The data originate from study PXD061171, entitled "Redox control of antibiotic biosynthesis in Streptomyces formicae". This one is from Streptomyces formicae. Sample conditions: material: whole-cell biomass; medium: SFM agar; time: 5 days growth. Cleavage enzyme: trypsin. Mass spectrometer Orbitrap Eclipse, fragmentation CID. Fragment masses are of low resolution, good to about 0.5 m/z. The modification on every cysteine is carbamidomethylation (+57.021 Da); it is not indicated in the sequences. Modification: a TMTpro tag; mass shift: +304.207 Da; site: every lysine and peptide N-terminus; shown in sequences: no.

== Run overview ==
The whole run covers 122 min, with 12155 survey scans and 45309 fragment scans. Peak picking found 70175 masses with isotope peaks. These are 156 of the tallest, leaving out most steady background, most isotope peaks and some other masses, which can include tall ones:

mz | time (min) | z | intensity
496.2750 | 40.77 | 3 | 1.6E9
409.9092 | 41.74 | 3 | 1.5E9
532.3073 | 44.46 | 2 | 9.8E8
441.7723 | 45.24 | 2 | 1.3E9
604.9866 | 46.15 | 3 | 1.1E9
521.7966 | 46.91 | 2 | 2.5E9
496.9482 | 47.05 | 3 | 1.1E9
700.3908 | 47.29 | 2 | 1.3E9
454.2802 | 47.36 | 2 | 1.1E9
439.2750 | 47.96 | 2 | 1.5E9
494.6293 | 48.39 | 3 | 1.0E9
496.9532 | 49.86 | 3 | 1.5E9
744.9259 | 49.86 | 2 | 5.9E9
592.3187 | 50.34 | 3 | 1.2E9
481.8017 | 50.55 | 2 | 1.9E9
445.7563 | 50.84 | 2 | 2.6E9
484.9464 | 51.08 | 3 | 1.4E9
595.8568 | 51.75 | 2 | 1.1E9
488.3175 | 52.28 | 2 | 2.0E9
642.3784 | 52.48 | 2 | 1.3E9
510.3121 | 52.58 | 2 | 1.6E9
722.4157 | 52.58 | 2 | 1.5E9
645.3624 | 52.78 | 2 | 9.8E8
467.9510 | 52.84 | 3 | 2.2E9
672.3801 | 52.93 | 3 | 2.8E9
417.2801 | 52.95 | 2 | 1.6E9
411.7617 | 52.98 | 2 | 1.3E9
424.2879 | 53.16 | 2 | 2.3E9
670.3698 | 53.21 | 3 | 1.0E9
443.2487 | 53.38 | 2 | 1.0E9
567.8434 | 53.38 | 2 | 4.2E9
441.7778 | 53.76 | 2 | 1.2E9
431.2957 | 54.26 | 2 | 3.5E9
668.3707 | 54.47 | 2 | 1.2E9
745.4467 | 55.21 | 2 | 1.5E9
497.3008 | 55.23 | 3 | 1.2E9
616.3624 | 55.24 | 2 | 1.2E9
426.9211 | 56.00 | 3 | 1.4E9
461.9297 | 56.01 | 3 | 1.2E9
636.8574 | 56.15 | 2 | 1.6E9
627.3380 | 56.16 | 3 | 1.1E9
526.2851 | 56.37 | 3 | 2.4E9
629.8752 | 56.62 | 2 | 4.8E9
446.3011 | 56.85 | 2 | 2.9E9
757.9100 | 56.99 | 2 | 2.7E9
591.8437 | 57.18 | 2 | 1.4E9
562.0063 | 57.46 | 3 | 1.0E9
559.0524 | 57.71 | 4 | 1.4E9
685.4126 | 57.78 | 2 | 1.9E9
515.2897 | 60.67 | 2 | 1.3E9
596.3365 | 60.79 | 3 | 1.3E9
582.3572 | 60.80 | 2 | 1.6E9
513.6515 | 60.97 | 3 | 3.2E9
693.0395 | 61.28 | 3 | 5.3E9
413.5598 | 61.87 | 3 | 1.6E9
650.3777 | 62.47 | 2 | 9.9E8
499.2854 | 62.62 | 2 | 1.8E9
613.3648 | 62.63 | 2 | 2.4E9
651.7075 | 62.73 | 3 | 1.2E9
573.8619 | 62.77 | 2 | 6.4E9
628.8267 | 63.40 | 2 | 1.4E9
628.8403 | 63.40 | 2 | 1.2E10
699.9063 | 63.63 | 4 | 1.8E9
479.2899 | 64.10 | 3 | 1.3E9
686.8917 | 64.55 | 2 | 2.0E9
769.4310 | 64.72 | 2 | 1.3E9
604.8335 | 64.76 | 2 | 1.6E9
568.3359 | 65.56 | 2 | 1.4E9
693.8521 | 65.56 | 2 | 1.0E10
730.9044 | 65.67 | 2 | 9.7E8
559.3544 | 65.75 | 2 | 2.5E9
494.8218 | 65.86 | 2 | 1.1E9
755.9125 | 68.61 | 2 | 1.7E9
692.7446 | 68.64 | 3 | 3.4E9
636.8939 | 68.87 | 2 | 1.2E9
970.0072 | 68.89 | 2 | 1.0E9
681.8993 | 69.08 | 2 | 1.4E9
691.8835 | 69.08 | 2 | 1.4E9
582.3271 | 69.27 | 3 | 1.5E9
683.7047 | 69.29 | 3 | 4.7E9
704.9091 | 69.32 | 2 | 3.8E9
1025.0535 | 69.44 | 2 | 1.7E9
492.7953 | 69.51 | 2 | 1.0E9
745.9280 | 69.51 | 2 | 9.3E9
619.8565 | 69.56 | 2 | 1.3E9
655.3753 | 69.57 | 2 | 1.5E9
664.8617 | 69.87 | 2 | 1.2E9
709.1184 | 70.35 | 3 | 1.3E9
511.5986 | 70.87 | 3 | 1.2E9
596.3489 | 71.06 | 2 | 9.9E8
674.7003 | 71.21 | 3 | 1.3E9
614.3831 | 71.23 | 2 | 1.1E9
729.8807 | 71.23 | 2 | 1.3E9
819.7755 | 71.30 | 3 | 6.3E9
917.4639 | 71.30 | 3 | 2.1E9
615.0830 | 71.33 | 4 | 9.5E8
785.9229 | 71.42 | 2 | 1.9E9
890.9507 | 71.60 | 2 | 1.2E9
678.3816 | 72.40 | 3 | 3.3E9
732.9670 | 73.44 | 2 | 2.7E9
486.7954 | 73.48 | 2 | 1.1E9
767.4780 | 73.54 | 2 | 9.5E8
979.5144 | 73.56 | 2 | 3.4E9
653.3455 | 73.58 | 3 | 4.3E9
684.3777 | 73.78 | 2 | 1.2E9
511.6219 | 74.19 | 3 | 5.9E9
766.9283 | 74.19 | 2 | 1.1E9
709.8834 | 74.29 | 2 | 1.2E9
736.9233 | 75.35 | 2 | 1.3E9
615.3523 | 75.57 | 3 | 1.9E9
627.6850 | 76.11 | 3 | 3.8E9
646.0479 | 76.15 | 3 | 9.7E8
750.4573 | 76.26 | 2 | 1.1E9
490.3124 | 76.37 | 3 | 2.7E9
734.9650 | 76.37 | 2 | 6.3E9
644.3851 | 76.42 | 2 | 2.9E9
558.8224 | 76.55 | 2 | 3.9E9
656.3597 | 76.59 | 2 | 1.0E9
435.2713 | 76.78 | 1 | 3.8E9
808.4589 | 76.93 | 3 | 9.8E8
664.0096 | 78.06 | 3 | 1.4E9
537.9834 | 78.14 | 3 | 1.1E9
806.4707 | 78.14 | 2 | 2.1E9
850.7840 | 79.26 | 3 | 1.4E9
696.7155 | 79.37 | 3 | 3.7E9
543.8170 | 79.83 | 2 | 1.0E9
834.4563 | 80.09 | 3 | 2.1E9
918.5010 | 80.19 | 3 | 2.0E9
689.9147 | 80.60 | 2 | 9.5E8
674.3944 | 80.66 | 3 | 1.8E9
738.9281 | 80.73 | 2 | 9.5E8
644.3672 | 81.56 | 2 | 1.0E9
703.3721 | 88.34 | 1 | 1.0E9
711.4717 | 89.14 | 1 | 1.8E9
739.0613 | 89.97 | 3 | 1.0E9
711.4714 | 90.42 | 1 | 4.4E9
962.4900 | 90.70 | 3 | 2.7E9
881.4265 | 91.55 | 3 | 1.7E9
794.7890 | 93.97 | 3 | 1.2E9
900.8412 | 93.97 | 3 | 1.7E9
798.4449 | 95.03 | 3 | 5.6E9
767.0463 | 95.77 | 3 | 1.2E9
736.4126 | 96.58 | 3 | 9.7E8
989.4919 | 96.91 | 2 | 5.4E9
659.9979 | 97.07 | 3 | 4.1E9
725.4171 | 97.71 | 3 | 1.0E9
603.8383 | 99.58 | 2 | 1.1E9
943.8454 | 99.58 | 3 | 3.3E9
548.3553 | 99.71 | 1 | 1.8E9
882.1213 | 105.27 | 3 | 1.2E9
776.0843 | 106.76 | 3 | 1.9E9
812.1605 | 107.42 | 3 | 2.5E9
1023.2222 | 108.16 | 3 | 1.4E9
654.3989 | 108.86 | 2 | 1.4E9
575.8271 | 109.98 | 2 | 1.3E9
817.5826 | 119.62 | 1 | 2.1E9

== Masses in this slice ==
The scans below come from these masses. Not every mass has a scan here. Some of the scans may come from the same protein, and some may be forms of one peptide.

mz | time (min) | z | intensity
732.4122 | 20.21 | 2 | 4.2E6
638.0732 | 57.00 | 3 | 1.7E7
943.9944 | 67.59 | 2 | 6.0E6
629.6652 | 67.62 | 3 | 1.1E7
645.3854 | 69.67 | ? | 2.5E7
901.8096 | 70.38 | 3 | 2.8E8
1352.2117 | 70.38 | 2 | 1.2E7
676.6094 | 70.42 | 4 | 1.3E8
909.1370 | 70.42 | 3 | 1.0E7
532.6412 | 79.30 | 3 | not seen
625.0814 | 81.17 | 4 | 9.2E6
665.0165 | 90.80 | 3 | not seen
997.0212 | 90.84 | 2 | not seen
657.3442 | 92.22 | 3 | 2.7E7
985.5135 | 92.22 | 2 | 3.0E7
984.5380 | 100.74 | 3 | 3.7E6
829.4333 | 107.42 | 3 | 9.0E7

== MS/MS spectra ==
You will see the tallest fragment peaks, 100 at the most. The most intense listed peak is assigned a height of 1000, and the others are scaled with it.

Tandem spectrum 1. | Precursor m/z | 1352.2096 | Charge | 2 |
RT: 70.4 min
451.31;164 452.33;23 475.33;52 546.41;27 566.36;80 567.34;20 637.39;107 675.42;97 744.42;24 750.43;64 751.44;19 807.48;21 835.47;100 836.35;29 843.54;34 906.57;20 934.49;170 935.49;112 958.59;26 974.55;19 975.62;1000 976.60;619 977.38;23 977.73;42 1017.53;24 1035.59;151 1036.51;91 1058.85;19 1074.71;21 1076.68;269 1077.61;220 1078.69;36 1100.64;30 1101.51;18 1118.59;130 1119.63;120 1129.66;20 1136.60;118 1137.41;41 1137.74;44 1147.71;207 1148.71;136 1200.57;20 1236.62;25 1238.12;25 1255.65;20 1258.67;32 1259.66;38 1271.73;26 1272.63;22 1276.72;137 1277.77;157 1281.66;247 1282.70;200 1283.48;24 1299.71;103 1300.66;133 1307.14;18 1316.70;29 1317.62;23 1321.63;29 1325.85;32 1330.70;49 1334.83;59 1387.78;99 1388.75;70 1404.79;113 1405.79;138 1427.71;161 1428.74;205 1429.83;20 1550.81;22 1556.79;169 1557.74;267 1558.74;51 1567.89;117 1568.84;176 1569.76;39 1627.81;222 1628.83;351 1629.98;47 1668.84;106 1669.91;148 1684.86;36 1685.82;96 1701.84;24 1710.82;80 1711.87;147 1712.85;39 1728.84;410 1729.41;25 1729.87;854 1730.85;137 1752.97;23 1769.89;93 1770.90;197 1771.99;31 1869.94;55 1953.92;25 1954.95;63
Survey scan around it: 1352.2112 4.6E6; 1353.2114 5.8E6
Matched peaks: 451.31: y1, 452.33: y1 M+1, 475.33: b2, 546.41: b3, 566.36: y2, 567.34: y2 M+1, 637.39: y3, 675.42: b4, 750.43: y4, 751.44: y4 M+1, 807.48: a5, 835.47: b5, 836.35: b5 M+1, 934.49: b6, 935.49: b6 M+1, 958.59: y6-NH3, 975.62: y6, 976.60: y6 M+1, 1017.53: b7-H2O, 1035.59: b7, 1036.51: b7 M+1, 1076.68: y7, 1077.61: y7 M+1, 1118.59: b8-H2O, 1129.66: y8-H2O, 1136.60: b8, 1137.41: b8 M+1, 1147.71: y8, 1148.71: y8 M+1, 1258.67: y9-H2O, 1259.66: y9-NH3, 1271.73: a9, 1276.72: y9, 1281.66: b9-H2O, 1282.70: b9-H2O M+1, 1299.71: b9, 1387.78: y10-NH3, 1388.75: y10-NH3 M+1, 1404.79: y10, 1427.71: b10, 1550.81: y11-NH3, 1556.79: b11, 1567.89: y11, 1627.81: b12, 1668.84: y12, 1710.82: b13-H2O, 1711.87: b13-NH3, 1712.85: b13-NH3 M+1, 1728.84: b13, 1752.97: y13-NH3, 1769.89: y13, 1953.92: b15
Leading candidate: AVAECVTTYQEATPQLADK
Probability: 99%

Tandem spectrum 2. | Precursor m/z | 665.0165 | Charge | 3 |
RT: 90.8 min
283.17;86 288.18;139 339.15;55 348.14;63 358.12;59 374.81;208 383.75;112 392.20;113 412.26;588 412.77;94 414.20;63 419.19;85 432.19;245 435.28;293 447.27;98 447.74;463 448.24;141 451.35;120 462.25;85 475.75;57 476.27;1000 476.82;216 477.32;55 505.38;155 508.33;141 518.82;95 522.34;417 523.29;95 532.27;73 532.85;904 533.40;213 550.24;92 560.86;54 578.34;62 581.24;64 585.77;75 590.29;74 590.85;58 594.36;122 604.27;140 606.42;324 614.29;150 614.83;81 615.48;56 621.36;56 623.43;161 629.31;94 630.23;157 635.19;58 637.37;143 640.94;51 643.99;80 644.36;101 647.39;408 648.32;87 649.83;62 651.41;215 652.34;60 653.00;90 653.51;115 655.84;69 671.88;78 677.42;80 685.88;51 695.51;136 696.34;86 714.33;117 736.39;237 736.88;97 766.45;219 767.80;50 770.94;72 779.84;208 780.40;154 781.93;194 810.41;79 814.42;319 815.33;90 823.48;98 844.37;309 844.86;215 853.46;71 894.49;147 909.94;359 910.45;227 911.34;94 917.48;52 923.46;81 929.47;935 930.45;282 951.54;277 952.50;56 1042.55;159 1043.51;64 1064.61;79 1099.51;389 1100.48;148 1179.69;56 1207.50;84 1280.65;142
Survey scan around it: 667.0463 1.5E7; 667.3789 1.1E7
Matched peaks: 288.18: y2, 412.26: b6 2+, 435.28: y3, 447.27: b2, 447.74: b7 2+, 476.27: b8 2+, 522.34: y4, 523.29: y4 M+1, 532.85: b9 2+, 550.24: y9 2+, 585.77: y10 2+, 590.29: b10 2+, 594.36: b3, 614.29: y11 2+, 640.94: y12-H2O 2+, 649.83: y12 2+, 651.41: y5, 652.34: y5 M+1, 671.88: b11 2+, 677.42: b4-H2O, 695.51: b4, 736.39: b12 2+, 766.45: b5, 770.94: b13-H2O 2+, 779.84: b13 2+, 814.42: y6, 815.33: y6 M+1, 823.48: b6, 844.37: b14-H2O 2+, 853.46: b14 2+, 894.49: b7, 909.94: b15 2+, 929.47: y7, 930.45: y7 M+1, 951.54: b8, 952.50: b8 M+1, 1042.55: y8, 1043.51: y8 M+1, 1064.61: b9, 1099.51: y9, 1100.48: y9 M+1, 1179.69: b10, 1280.65: y12-H2O
Leading candidate: AAFTAGAGIDYESFLR
Probability: 99%

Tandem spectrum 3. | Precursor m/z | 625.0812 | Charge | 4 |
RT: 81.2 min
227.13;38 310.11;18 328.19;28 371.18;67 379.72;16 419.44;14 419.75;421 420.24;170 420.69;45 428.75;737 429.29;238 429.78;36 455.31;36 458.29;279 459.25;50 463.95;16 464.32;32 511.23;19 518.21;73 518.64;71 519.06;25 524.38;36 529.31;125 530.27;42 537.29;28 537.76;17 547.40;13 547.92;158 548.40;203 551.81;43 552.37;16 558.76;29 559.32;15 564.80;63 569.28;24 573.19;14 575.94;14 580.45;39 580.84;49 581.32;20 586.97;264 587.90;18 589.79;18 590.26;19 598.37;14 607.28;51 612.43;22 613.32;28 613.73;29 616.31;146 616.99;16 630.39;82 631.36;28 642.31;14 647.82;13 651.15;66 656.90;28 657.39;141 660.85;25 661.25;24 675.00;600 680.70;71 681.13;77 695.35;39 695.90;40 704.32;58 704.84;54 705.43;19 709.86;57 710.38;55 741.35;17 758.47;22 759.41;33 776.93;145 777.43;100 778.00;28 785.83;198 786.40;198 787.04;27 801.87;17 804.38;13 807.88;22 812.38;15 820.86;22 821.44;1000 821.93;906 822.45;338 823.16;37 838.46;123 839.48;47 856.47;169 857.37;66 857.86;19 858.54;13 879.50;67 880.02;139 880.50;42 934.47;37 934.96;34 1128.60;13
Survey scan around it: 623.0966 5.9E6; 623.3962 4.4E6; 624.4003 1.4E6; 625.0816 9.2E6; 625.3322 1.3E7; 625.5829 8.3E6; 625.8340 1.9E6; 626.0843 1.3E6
Matched peaks: 371.18: y3, 428.75: y8 2+, 458.29: y4, 459.25: y4 M+1, 529.31: y5, 530.27: y5 M+1, 612.43: y6-H2O, 630.39: y6, 631.36: y6 M+1, 675.00: y18 3+, 759.41: y7, 776.93: b11-H2O 2+, 786.40: b11 2+, 821.44: b12 2+, 838.46: y8-H2O, 856.47: y8, 857.37: y8 M+1, 934.47: b14 2+
Leading candidate: LGFGVHEYLSYAPETASPVR
Probability: 99%

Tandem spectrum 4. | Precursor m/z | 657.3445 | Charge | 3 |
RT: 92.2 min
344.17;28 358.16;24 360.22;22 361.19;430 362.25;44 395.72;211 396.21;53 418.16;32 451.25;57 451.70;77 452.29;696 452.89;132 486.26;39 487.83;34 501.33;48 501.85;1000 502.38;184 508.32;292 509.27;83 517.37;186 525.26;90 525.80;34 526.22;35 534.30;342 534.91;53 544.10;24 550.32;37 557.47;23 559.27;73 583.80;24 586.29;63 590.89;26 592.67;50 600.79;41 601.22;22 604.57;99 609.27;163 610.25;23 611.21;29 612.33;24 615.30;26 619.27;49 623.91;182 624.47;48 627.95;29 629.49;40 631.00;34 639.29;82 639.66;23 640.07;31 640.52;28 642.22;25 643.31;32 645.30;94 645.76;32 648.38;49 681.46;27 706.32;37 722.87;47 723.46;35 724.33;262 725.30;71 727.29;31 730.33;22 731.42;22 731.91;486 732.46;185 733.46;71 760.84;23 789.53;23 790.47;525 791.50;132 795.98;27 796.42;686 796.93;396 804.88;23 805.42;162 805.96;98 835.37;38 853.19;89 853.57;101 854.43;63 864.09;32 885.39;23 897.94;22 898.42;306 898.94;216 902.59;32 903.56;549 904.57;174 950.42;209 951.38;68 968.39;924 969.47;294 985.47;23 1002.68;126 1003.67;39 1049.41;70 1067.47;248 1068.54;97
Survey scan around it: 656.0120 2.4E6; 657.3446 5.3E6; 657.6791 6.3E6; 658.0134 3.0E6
Matched peaks: 361.19: y2, 362.25: y2 M+1, 395.72: b5 2+, 452.29: b6 2+, 501.85: b7 2+, 508.32: y3, 509.27: y3 M+1, 517.37: b2, 525.26: y8-H2O 2+, 534.30: y8 2+, 609.27: y4, 619.27: y10 2+, 623.91: b9 2+, 706.32: y5-H2O, 724.33: y5, 725.30: y5 M+1, 727.29: y12 2+, 731.91: b11 2+, 790.47: b5, 791.50: b5 M+1, 796.42: b12-H2O 2+, 805.42: b12 2+, 835.37: y6-H2O, 898.42: b13 2+, 903.56: b6, 904.57: b6 M+1, 950.42: y7-H2O, 968.39: y7, 969.47: y7 M+1, 1002.68: b7, 1003.67: b7 M+1, 1067.47: y8, 1068.54: y8 M+1
Leading candidate: LVSEGLVDEDTFWR
Probability: 99%

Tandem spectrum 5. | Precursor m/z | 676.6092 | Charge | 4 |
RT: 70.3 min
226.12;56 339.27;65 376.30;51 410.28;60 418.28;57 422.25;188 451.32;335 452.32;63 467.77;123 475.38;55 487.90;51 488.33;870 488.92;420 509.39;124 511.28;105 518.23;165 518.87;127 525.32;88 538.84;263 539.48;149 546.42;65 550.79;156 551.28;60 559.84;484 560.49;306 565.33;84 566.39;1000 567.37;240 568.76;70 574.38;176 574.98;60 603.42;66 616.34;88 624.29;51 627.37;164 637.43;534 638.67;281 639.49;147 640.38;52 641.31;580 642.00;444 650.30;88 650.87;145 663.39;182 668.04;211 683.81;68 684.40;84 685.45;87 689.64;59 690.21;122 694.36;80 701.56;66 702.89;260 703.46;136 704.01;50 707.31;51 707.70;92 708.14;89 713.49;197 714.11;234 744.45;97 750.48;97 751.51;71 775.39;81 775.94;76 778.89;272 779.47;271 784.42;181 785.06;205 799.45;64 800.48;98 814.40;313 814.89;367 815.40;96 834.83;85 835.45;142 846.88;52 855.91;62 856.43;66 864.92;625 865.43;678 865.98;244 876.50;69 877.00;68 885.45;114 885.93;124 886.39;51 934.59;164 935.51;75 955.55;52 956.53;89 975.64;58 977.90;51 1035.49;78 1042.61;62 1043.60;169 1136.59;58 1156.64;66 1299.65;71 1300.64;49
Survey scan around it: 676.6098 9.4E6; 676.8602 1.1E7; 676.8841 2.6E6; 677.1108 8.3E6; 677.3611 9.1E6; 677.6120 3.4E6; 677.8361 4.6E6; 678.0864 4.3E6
Same neutral mass as scan 1, in a different charge state and at about the same time. The peaks in common include that scan's b7, b8, b9, y1, y2, y3, y4 and y6.
Matched peaks: 376.30: b1, 451.32: y1, 452.32: y1 M+1, 475.38: b2, 488.33: y6 2+, 538.84: y7 2+, 546.42: b3, 566.39: y2, 567.37: y2 M+1, 574.38: y8 2+, 637.43: y3, 641.31: b9-H2O 2+, 650.30: b9 2+, 702.89: y10 2+, 750.48: y4, 778.89: b11 2+, 784.42: y11 2+, 814.89: b12 2+, 834.83: y12 2+, 835.45: b5, 864.92: b13 2+, 885.93: y13 2+, 934.59: b6, 935.51: b6 M+1, 975.64: y6, 1035.49: b7, 1136.59: b8, 1299.65: b9, 1300.64: b9 M+1
Leading candidate: AVAECVTTYQEATPQLADK
Probability: 99%

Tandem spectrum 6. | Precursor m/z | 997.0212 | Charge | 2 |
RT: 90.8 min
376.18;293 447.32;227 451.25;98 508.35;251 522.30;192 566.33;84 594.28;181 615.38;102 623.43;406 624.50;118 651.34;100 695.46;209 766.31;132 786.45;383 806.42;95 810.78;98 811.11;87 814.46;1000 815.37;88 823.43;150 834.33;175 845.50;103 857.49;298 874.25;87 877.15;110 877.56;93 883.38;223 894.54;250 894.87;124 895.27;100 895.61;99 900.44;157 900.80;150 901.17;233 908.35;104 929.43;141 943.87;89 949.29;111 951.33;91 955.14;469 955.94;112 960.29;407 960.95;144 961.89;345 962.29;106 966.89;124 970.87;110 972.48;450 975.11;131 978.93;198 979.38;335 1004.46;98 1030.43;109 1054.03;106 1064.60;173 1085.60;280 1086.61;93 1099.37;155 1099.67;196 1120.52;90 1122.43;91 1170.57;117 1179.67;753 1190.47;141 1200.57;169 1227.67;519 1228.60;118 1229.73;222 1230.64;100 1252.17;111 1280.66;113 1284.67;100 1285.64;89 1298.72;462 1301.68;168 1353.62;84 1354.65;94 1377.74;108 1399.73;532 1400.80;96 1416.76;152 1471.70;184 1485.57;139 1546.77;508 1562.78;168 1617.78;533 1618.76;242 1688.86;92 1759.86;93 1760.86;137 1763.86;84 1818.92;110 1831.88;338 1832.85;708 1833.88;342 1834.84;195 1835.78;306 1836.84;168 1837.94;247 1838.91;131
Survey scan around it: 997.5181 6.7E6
Same neutral mass as scan 2, at another charge and at about the same time. Shared peaks include scan 2's b7, b9, b10, y4, y5, y6, y7 and y9.
Matched peaks: 376.18: b1, 447.32: b2, 522.30: y4, 566.33: a3, 594.28: b3, 651.34: y5, 695.46: b4, 814.46: y6, 815.37: y6 M+1, 823.43: b6, 894.54: b7, 929.43: y7, 1064.60: b9, 1099.67: y9, 1170.57: y10, 1179.67: b10, 1227.67: y11, 1228.60: y11 M+1, 1280.66: y12-H2O, 1298.72: y12, 1399.73: y13, 1400.80: y13 M+1, 1471.70: b12, 1546.77: y14, 1617.78: y15, 1618.76: y15 M+1, 1818.92: b15
Leading candidate: AAFTAGAGIDYESFLR
Probability: 99%

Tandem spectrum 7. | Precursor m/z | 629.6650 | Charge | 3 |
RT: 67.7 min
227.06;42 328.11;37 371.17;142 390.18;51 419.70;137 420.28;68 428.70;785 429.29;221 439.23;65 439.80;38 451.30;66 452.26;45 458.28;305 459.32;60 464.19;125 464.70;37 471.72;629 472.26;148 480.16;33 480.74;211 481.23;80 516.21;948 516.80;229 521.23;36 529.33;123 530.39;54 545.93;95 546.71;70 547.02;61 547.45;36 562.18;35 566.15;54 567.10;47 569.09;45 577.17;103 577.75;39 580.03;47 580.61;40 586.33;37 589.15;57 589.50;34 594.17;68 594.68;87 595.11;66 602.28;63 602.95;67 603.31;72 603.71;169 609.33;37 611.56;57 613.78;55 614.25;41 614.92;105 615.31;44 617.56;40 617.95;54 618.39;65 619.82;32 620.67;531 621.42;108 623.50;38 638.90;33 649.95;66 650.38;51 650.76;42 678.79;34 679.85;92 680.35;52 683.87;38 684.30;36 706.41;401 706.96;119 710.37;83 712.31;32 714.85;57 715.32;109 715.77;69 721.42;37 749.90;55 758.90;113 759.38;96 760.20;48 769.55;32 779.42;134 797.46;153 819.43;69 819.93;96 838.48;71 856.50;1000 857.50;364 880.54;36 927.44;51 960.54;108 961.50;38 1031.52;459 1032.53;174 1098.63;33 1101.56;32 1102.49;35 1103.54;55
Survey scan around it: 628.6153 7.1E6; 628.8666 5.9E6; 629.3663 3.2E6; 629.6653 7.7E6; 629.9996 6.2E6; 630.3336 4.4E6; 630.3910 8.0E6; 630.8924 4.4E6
Compared with scan 3, this peptide measures about 610.32 Da lighter. Recurring here: that scan's y3, y4, y5, y7, y8 and y8 2+. Shifted by that mass, divided by the ion's charge: scan 3's b11 2+ to 480.74 (b5 2+ here).
Matched peaks: 371.17: y3, 419.70: y8-H2O 2+, 428.70: y8 2+, 458.28: y4, 459.32: y4 M+1, 464.19: y9 2+, 480.74: b5 2+, 529.33: y5, 530.39: y5 M+1, 545.93: y10 2+, 620.67: b8-H2O 2+, 679.85: b9 2+, 706.41: b10-H2O 2+, 710.37: b3, 715.32: b10 2+, 758.90: b11 2+, 759.38: y7, 760.20: y7 M+1, 779.42: b4-H2O, 797.46: b4, 856.50: y8, 857.50: y8 M+1, 927.44: y9, 960.54: b5, 961.50: b5 M+1, 1031.52: b6, 1032.53: b6 M+1
Leading candidate: EYLSYAPETASPVR
Probability: 99%

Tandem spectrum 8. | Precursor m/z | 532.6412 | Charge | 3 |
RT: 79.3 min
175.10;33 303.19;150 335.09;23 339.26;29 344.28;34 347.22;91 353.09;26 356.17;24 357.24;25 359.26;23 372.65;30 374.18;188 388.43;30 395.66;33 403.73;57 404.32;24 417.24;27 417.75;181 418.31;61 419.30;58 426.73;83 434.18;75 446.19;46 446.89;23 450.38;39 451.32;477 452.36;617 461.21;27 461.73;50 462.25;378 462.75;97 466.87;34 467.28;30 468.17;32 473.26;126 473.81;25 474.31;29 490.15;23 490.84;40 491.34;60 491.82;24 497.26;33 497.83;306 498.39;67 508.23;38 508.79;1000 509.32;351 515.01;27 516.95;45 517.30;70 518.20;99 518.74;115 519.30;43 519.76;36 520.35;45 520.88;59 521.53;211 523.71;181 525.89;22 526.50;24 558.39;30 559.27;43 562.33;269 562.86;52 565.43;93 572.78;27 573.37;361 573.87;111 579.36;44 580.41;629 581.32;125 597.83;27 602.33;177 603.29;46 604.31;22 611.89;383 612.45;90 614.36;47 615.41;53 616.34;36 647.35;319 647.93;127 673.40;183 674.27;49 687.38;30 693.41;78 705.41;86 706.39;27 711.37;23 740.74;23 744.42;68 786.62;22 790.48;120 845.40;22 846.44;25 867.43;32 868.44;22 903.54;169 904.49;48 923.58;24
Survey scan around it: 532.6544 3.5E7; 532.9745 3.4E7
Matched peaks: 175.10: y1, 303.19: y2, 374.18: y3, 418.31: b1, 426.73: b5 2+, 462.25: b6 2+, 473.26: y4, 497.83: b7 2+, 562.33: b8 2+, 602.33: y5, 603.29: y5 M+1, 611.89: b9 2+, 647.35: b10 2+, 673.40: y6, 674.27: y6 M+1, 705.41: b4, 706.39: b4 M+1, 744.42: y7, 923.58: b6
Leading candidate: LSVTFAAEVAQR
Probability: 90%

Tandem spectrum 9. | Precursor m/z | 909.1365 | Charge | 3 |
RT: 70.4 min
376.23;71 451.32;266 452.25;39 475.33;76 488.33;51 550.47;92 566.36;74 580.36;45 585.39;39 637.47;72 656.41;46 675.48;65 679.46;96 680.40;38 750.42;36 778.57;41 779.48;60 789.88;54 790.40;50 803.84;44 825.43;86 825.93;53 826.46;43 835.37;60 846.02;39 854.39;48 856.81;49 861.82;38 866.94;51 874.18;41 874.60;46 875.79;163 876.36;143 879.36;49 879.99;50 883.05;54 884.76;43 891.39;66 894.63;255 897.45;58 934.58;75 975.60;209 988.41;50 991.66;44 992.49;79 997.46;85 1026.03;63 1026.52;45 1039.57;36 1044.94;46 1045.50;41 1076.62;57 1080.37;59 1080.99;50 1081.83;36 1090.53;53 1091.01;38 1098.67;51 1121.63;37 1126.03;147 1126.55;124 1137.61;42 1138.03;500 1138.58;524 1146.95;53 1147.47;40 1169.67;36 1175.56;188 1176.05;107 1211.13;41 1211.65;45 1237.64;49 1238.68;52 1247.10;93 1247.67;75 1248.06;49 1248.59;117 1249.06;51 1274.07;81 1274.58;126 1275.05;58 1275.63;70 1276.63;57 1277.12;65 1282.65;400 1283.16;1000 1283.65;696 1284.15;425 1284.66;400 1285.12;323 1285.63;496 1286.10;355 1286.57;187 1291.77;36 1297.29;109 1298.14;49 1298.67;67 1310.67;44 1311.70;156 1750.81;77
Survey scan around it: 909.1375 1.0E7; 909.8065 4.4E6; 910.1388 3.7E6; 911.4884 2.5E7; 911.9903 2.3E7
Matched peaks: 376.23: b1, 451.32: y1, 452.25: y1 M+1, 475.33: b2, 566.36: y2, 637.47: y3, 675.48: b4, 750.42: y4, 789.88: b11 2+, 825.43: b12 2+, 835.37: b5, 846.02: y12 2+, 875.79: b13 2+, 934.58: b6, 975.60: y6, 1026.03: y15 2+, 1076.62: y7, 1090.53: y16 2+, 1126.03: y17 2+, 1138.03: b18 2+, 1175.56: y18 2+, 1298.67: y9, 1750.81: b13
Leading candidate: AVAECVTTYQEATPQLADK, carrying a sodium ion in place of a proton (+21.982 Da) at an undetermined site
Probability: 40%

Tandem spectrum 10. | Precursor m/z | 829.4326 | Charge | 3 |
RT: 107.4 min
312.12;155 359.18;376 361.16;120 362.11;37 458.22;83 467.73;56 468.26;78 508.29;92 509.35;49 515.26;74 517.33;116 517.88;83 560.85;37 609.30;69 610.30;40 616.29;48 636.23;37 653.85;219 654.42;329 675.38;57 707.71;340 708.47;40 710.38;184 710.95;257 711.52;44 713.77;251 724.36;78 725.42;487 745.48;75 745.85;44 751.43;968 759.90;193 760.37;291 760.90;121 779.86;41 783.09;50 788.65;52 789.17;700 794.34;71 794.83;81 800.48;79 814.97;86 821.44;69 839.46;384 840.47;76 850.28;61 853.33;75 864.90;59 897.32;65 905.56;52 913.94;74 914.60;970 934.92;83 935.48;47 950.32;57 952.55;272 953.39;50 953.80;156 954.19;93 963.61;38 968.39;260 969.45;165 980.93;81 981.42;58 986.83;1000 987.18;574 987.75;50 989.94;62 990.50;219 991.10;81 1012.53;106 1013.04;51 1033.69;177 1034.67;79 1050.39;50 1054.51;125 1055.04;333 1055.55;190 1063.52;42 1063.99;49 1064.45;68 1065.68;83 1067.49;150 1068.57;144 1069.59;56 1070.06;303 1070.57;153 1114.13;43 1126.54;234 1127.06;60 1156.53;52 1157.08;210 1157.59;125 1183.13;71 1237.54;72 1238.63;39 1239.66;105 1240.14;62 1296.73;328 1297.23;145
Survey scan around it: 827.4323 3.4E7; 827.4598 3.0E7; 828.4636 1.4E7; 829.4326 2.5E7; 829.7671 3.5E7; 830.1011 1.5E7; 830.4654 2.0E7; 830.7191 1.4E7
Relative to scan 4, this peptide measures about 516.26 Da heavier. Shared peaks include scan 4's y2, y3, y4, y5, y7 and y8. Shifted by that mass, divided by the ion's charge: scan 4's b2 to 1033.69 (b7 here), b5 2+ to 653.85 (b10 2+ here), b6 2+ to 710.38 (b11 2+ here), b7 2+ to 760.37 (b12 2+ here), b11 2+ to 990.50 (b16 2+ here).
Matched peaks: 361.16: y2, 362.11: y2 M+1, 508.29: y3, 609.30: y4, 653.85: b10 2+, 710.38: b11 2+, 724.36: y5, 760.37: b12 2+, 821.44: b5, 853.33: y6, 952.55: y17-H2O 2+, 968.39: y7, 969.45: y7 M+1, 990.50: b16 2+, 1033.69: b7, 1034.67: b7 M+1, 1054.51: b17-H2O 2+, 1063.52: b17 2+, 1067.49: y8, 1157.08: b18 2+, 1237.54: y10, 1238.63: y10 M+1
Leading candidate: FLAANLVSEGLVDEDTFWR
Probability: 90%

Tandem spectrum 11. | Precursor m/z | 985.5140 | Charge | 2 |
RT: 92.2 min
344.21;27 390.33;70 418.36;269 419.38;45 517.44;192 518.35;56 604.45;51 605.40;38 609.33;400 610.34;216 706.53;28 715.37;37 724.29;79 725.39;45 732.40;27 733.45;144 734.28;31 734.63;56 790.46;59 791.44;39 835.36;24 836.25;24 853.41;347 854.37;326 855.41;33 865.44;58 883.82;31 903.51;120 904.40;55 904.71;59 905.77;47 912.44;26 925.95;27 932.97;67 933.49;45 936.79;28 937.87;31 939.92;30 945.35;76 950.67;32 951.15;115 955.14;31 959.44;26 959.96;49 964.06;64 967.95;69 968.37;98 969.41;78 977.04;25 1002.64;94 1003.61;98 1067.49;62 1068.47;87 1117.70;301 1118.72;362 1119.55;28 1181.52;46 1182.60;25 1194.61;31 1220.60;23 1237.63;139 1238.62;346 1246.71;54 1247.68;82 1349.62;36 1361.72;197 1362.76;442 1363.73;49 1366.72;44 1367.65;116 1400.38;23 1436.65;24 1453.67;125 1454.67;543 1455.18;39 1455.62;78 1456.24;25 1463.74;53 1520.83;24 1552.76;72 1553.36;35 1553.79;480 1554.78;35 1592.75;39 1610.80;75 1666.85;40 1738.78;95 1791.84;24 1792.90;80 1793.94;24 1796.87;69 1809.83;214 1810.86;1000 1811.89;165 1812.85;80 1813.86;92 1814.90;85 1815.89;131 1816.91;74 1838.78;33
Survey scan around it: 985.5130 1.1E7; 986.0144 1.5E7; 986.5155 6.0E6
The same neutral mass as scan 4, in a different charge state and at about the same time. Shared peaks include that scan's b2, b5, b6, b7, y4, y5, y7 and y8.
Matched peaks: 344.21: y2-NH3, 390.33: a1, 418.36: b1, 419.38: b1 M+1, 517.44: b2, 518.35: b2 M+1, 604.45: b3, 609.33: y4, 715.37: b4-H2O, 724.29: y5, 725.39: y5 M+1, 733.45: b4, 734.28: b4 M+1, 790.46: b5, 835.36: y6-H2O, 853.41: y6, 903.51: b6, 904.40: b6 M+1, 968.37: y7, 1002.64: b7, 1067.49: y8, 1117.70: b8, 1220.60: y10-NH3, 1237.63: y10, 1246.71: b9, 1349.62: y11-NH3, 1361.72: b10, 1366.72: y11, 1436.65: y12-NH3, 1453.67: y12, 1552.76: y13
Leading candidate: LVSEGLVDEDTFWR
Probability: 99%

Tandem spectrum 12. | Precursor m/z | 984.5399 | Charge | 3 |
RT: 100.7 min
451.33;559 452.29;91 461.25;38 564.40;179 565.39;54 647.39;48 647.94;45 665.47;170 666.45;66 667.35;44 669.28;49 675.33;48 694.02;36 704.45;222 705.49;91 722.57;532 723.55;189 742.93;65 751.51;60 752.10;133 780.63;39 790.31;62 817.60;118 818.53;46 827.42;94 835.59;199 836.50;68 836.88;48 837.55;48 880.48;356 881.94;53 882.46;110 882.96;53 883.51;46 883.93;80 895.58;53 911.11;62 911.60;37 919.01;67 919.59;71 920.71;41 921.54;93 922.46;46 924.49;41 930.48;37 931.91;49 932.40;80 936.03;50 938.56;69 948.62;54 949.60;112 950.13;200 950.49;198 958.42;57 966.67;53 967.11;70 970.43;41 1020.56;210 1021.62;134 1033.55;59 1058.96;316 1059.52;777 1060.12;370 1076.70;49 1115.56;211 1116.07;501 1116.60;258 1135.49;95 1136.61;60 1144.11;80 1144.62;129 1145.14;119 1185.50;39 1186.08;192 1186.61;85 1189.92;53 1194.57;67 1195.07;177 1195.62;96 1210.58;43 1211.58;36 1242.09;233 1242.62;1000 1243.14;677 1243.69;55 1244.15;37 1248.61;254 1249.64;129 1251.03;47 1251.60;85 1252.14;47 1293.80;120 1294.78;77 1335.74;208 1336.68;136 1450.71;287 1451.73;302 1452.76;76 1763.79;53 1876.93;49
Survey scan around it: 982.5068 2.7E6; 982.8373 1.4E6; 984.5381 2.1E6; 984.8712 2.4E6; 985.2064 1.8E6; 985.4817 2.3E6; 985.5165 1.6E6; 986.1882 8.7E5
Matched peaks: 451.33: y1, 452.29: y1 M+1, 564.40: y2, 565.39: y2 M+1, 647.39: y3-H2O, 665.47: y3, 666.45: y3 M+1, 704.45: y4-H2O, 722.57: y4, 723.55: y4 M+1, 751.51: y12 2+, 790.31: b4, 817.60: y5-H2O, 835.59: y5, 836.50: y5 M+1, 881.94: b14 2+, 921.54: b5, 922.46: b5 M+1, 938.56: b15 2+, 948.62: y6, 966.67: y16 2+, 1020.56: b6, 1021.62: b6 M+1, 1059.52: b17 2+, 1076.70: y7, 1116.07: b18 2+, 1135.49: b7, 1136.61: b7 M+1, 1144.11: b19 2+, 1186.08: b20-H2O 2+ or b20-NH3 2+, 1189.92: y8, 1195.07: b20 2+, 1242.62: b21-H2O 2+, 1248.61: b8, 1249.64: b8 M+1, 1251.60: b21 2+, 1335.74: b9, 1336.68: b9 M+1, 1450.71: b10, 1451.73: b10 M+1
Leading candidate: NNEQMVDLSDPSGALQLIGTLK
Probability: 99%

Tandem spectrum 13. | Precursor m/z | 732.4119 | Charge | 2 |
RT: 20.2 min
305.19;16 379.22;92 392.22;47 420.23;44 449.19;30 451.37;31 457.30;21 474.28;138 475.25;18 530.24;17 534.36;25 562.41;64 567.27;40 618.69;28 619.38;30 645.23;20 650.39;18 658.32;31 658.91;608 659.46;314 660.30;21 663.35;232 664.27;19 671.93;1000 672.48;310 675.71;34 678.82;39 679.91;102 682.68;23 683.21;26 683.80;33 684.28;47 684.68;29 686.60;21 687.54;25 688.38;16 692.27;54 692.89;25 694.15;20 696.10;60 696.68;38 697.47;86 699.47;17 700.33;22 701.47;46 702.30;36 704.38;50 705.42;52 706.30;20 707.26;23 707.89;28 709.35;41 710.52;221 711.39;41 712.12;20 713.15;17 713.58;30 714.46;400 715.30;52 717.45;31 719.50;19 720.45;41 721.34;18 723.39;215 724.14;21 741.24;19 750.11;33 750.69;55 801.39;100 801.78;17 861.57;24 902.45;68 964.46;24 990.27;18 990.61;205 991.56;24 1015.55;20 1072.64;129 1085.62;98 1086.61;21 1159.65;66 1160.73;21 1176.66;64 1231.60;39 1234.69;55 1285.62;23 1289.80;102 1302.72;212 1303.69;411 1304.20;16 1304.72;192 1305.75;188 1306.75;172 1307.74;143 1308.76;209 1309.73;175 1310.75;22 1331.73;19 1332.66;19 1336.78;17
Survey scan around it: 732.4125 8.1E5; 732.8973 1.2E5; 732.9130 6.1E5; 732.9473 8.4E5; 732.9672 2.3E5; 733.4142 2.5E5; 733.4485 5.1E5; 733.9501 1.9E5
Matched peaks: 392.22: b1, 449.19: b2, 457.30: y3-NH3, 474.28: y3, 475.25: y3 M+1, 534.36: a3, 562.41: b3, 663.35: b4, 664.27: b4 M+1, 704.38: y5, 723.39: precursor-H2O 2+, 801.39: y6, 861.57: b6, 902.45: y7, 990.61: b7, 991.56: b7 M+1, 1015.55: y8, 1072.64: y9, 1176.66: b8, 1289.80: b9
Leading candidate: SGLTPTEWLR
Probability: 90%

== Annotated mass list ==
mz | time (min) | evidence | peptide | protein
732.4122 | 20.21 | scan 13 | SGLTPTEWLR | Desferrioxamine E biosynthesis protein DesD, Siderophore synthetase superfamily, group C, Siderophore synthetase component, ligase (A0A291Q8I5)
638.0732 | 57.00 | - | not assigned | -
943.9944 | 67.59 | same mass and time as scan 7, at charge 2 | EYLSYAPETASPVR | Desferrioxamine E biosynthesis protein DesD, Siderophore synthetase superfamily, group C, Siderophore synthetase component, ligase (A0A291Q8I5)
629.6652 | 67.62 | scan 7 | EYLSYAPETASPVR | Desferrioxamine E biosynthesis protein DesD, Siderophore synthetase superfamily, group C, Siderophore synthetase component, ligase (A0A291Q8I5)
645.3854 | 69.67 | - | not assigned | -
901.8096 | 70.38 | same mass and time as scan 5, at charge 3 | AVAECVTTYQEATPQLADK | Desferrioxamine E biosynthesis protein DesD, Siderophore synthetase superfamily, group C, Siderophore synthetase component, ligase (A0A291Q8I5)
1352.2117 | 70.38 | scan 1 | AVAECVTTYQEATPQLADK | Desferrioxamine E biosynthesis protein DesD, Siderophore synthetase superfamily, group C, Siderophore synthetase component, ligase (A0A291Q8I5)
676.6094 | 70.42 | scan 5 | AVAECVTTYQEATPQLADK | Desferrioxamine E biosynthesis protein DesD, Siderophore synthetase superfamily, group C, Siderophore synthetase component, ligase (A0A291Q8I5)
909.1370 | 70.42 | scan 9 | AVAECVTTYQEATPQLADK with a sodium ion in place of a proton (+21.982 Da); the site is not settled (only a guess) | Desferrioxamine E biosynthesis protein DesD, Siderophore synthetase superfamily, group C, Siderophore synthetase component, ligase (A0A291Q8I5), if the peptide is right
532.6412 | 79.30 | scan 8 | LSVTFAAEVAQR | Desferrioxamine E biosynthesis protein DesD, Siderophore synthetase superfamily, group C, Siderophore synthetase component, ligase (A0A291Q8I5)
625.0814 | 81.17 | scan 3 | LGFGVHEYLSYAPETASPVR | Desferrioxamine E biosynthesis protein DesD, Siderophore synthetase superfamily, group C, Siderophore synthetase component, ligase (A0A291Q8I5)
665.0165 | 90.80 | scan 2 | AAFTAGAGIDYESFLR | Desferrioxamine E biosynthesis protein DesD, Siderophore synthetase superfamily, group C, Siderophore synthetase component, ligase (A0A291Q8I5)
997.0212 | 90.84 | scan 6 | AAFTAGAGIDYESFLR | Desferrioxamine E biosynthesis protein DesD, Siderophore synthetase superfamily, group C, Siderophore synthetase component, ligase (A0A291Q8I5)
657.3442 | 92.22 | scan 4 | LVSEGLVDEDTFWR | Desferrioxamine E biosynthesis protein DesD, Siderophore synthetase superfamily, group C, Siderophore synthetase component, ligase (A0A291Q8I5)
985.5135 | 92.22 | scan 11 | LVSEGLVDEDTFWR | Desferrioxamine E biosynthesis protein DesD, Siderophore synthetase superfamily, group C, Siderophore synthetase component, ligase (A0A291Q8I5)
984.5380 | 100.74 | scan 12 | NNEQMVDLSDPSGALQLIGTLK | Desferrioxamine E biosynthesis protein DesD, Siderophore synthetase superfamily, group C, Siderophore synthetase component, ligase (A0A291Q8I5)
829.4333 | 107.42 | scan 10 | FLAANLVSEGLVDEDTFWR | Desferrioxamine E biosynthesis protein DesD, Siderophore synthetase superfamily, group C, Siderophore synthetase component, ligase (A0A291Q8I5)

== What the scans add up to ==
- Scans 1, 2, 3, 4, 5, 6, 7, 8, 10, 11, 12 and 13: 9 peptides of Desferrioxamine E biosynthesis protein DesD, Siderophore synthetase superfamily, group C, Siderophore synthetase component, ligase (KY5_2924, A0A291Q8I5). These scans cover residues 161-180, 191-206, 245-256, 405-414, 503-540 and 563-584 of its 588 residues. Scan 9 may belong here too.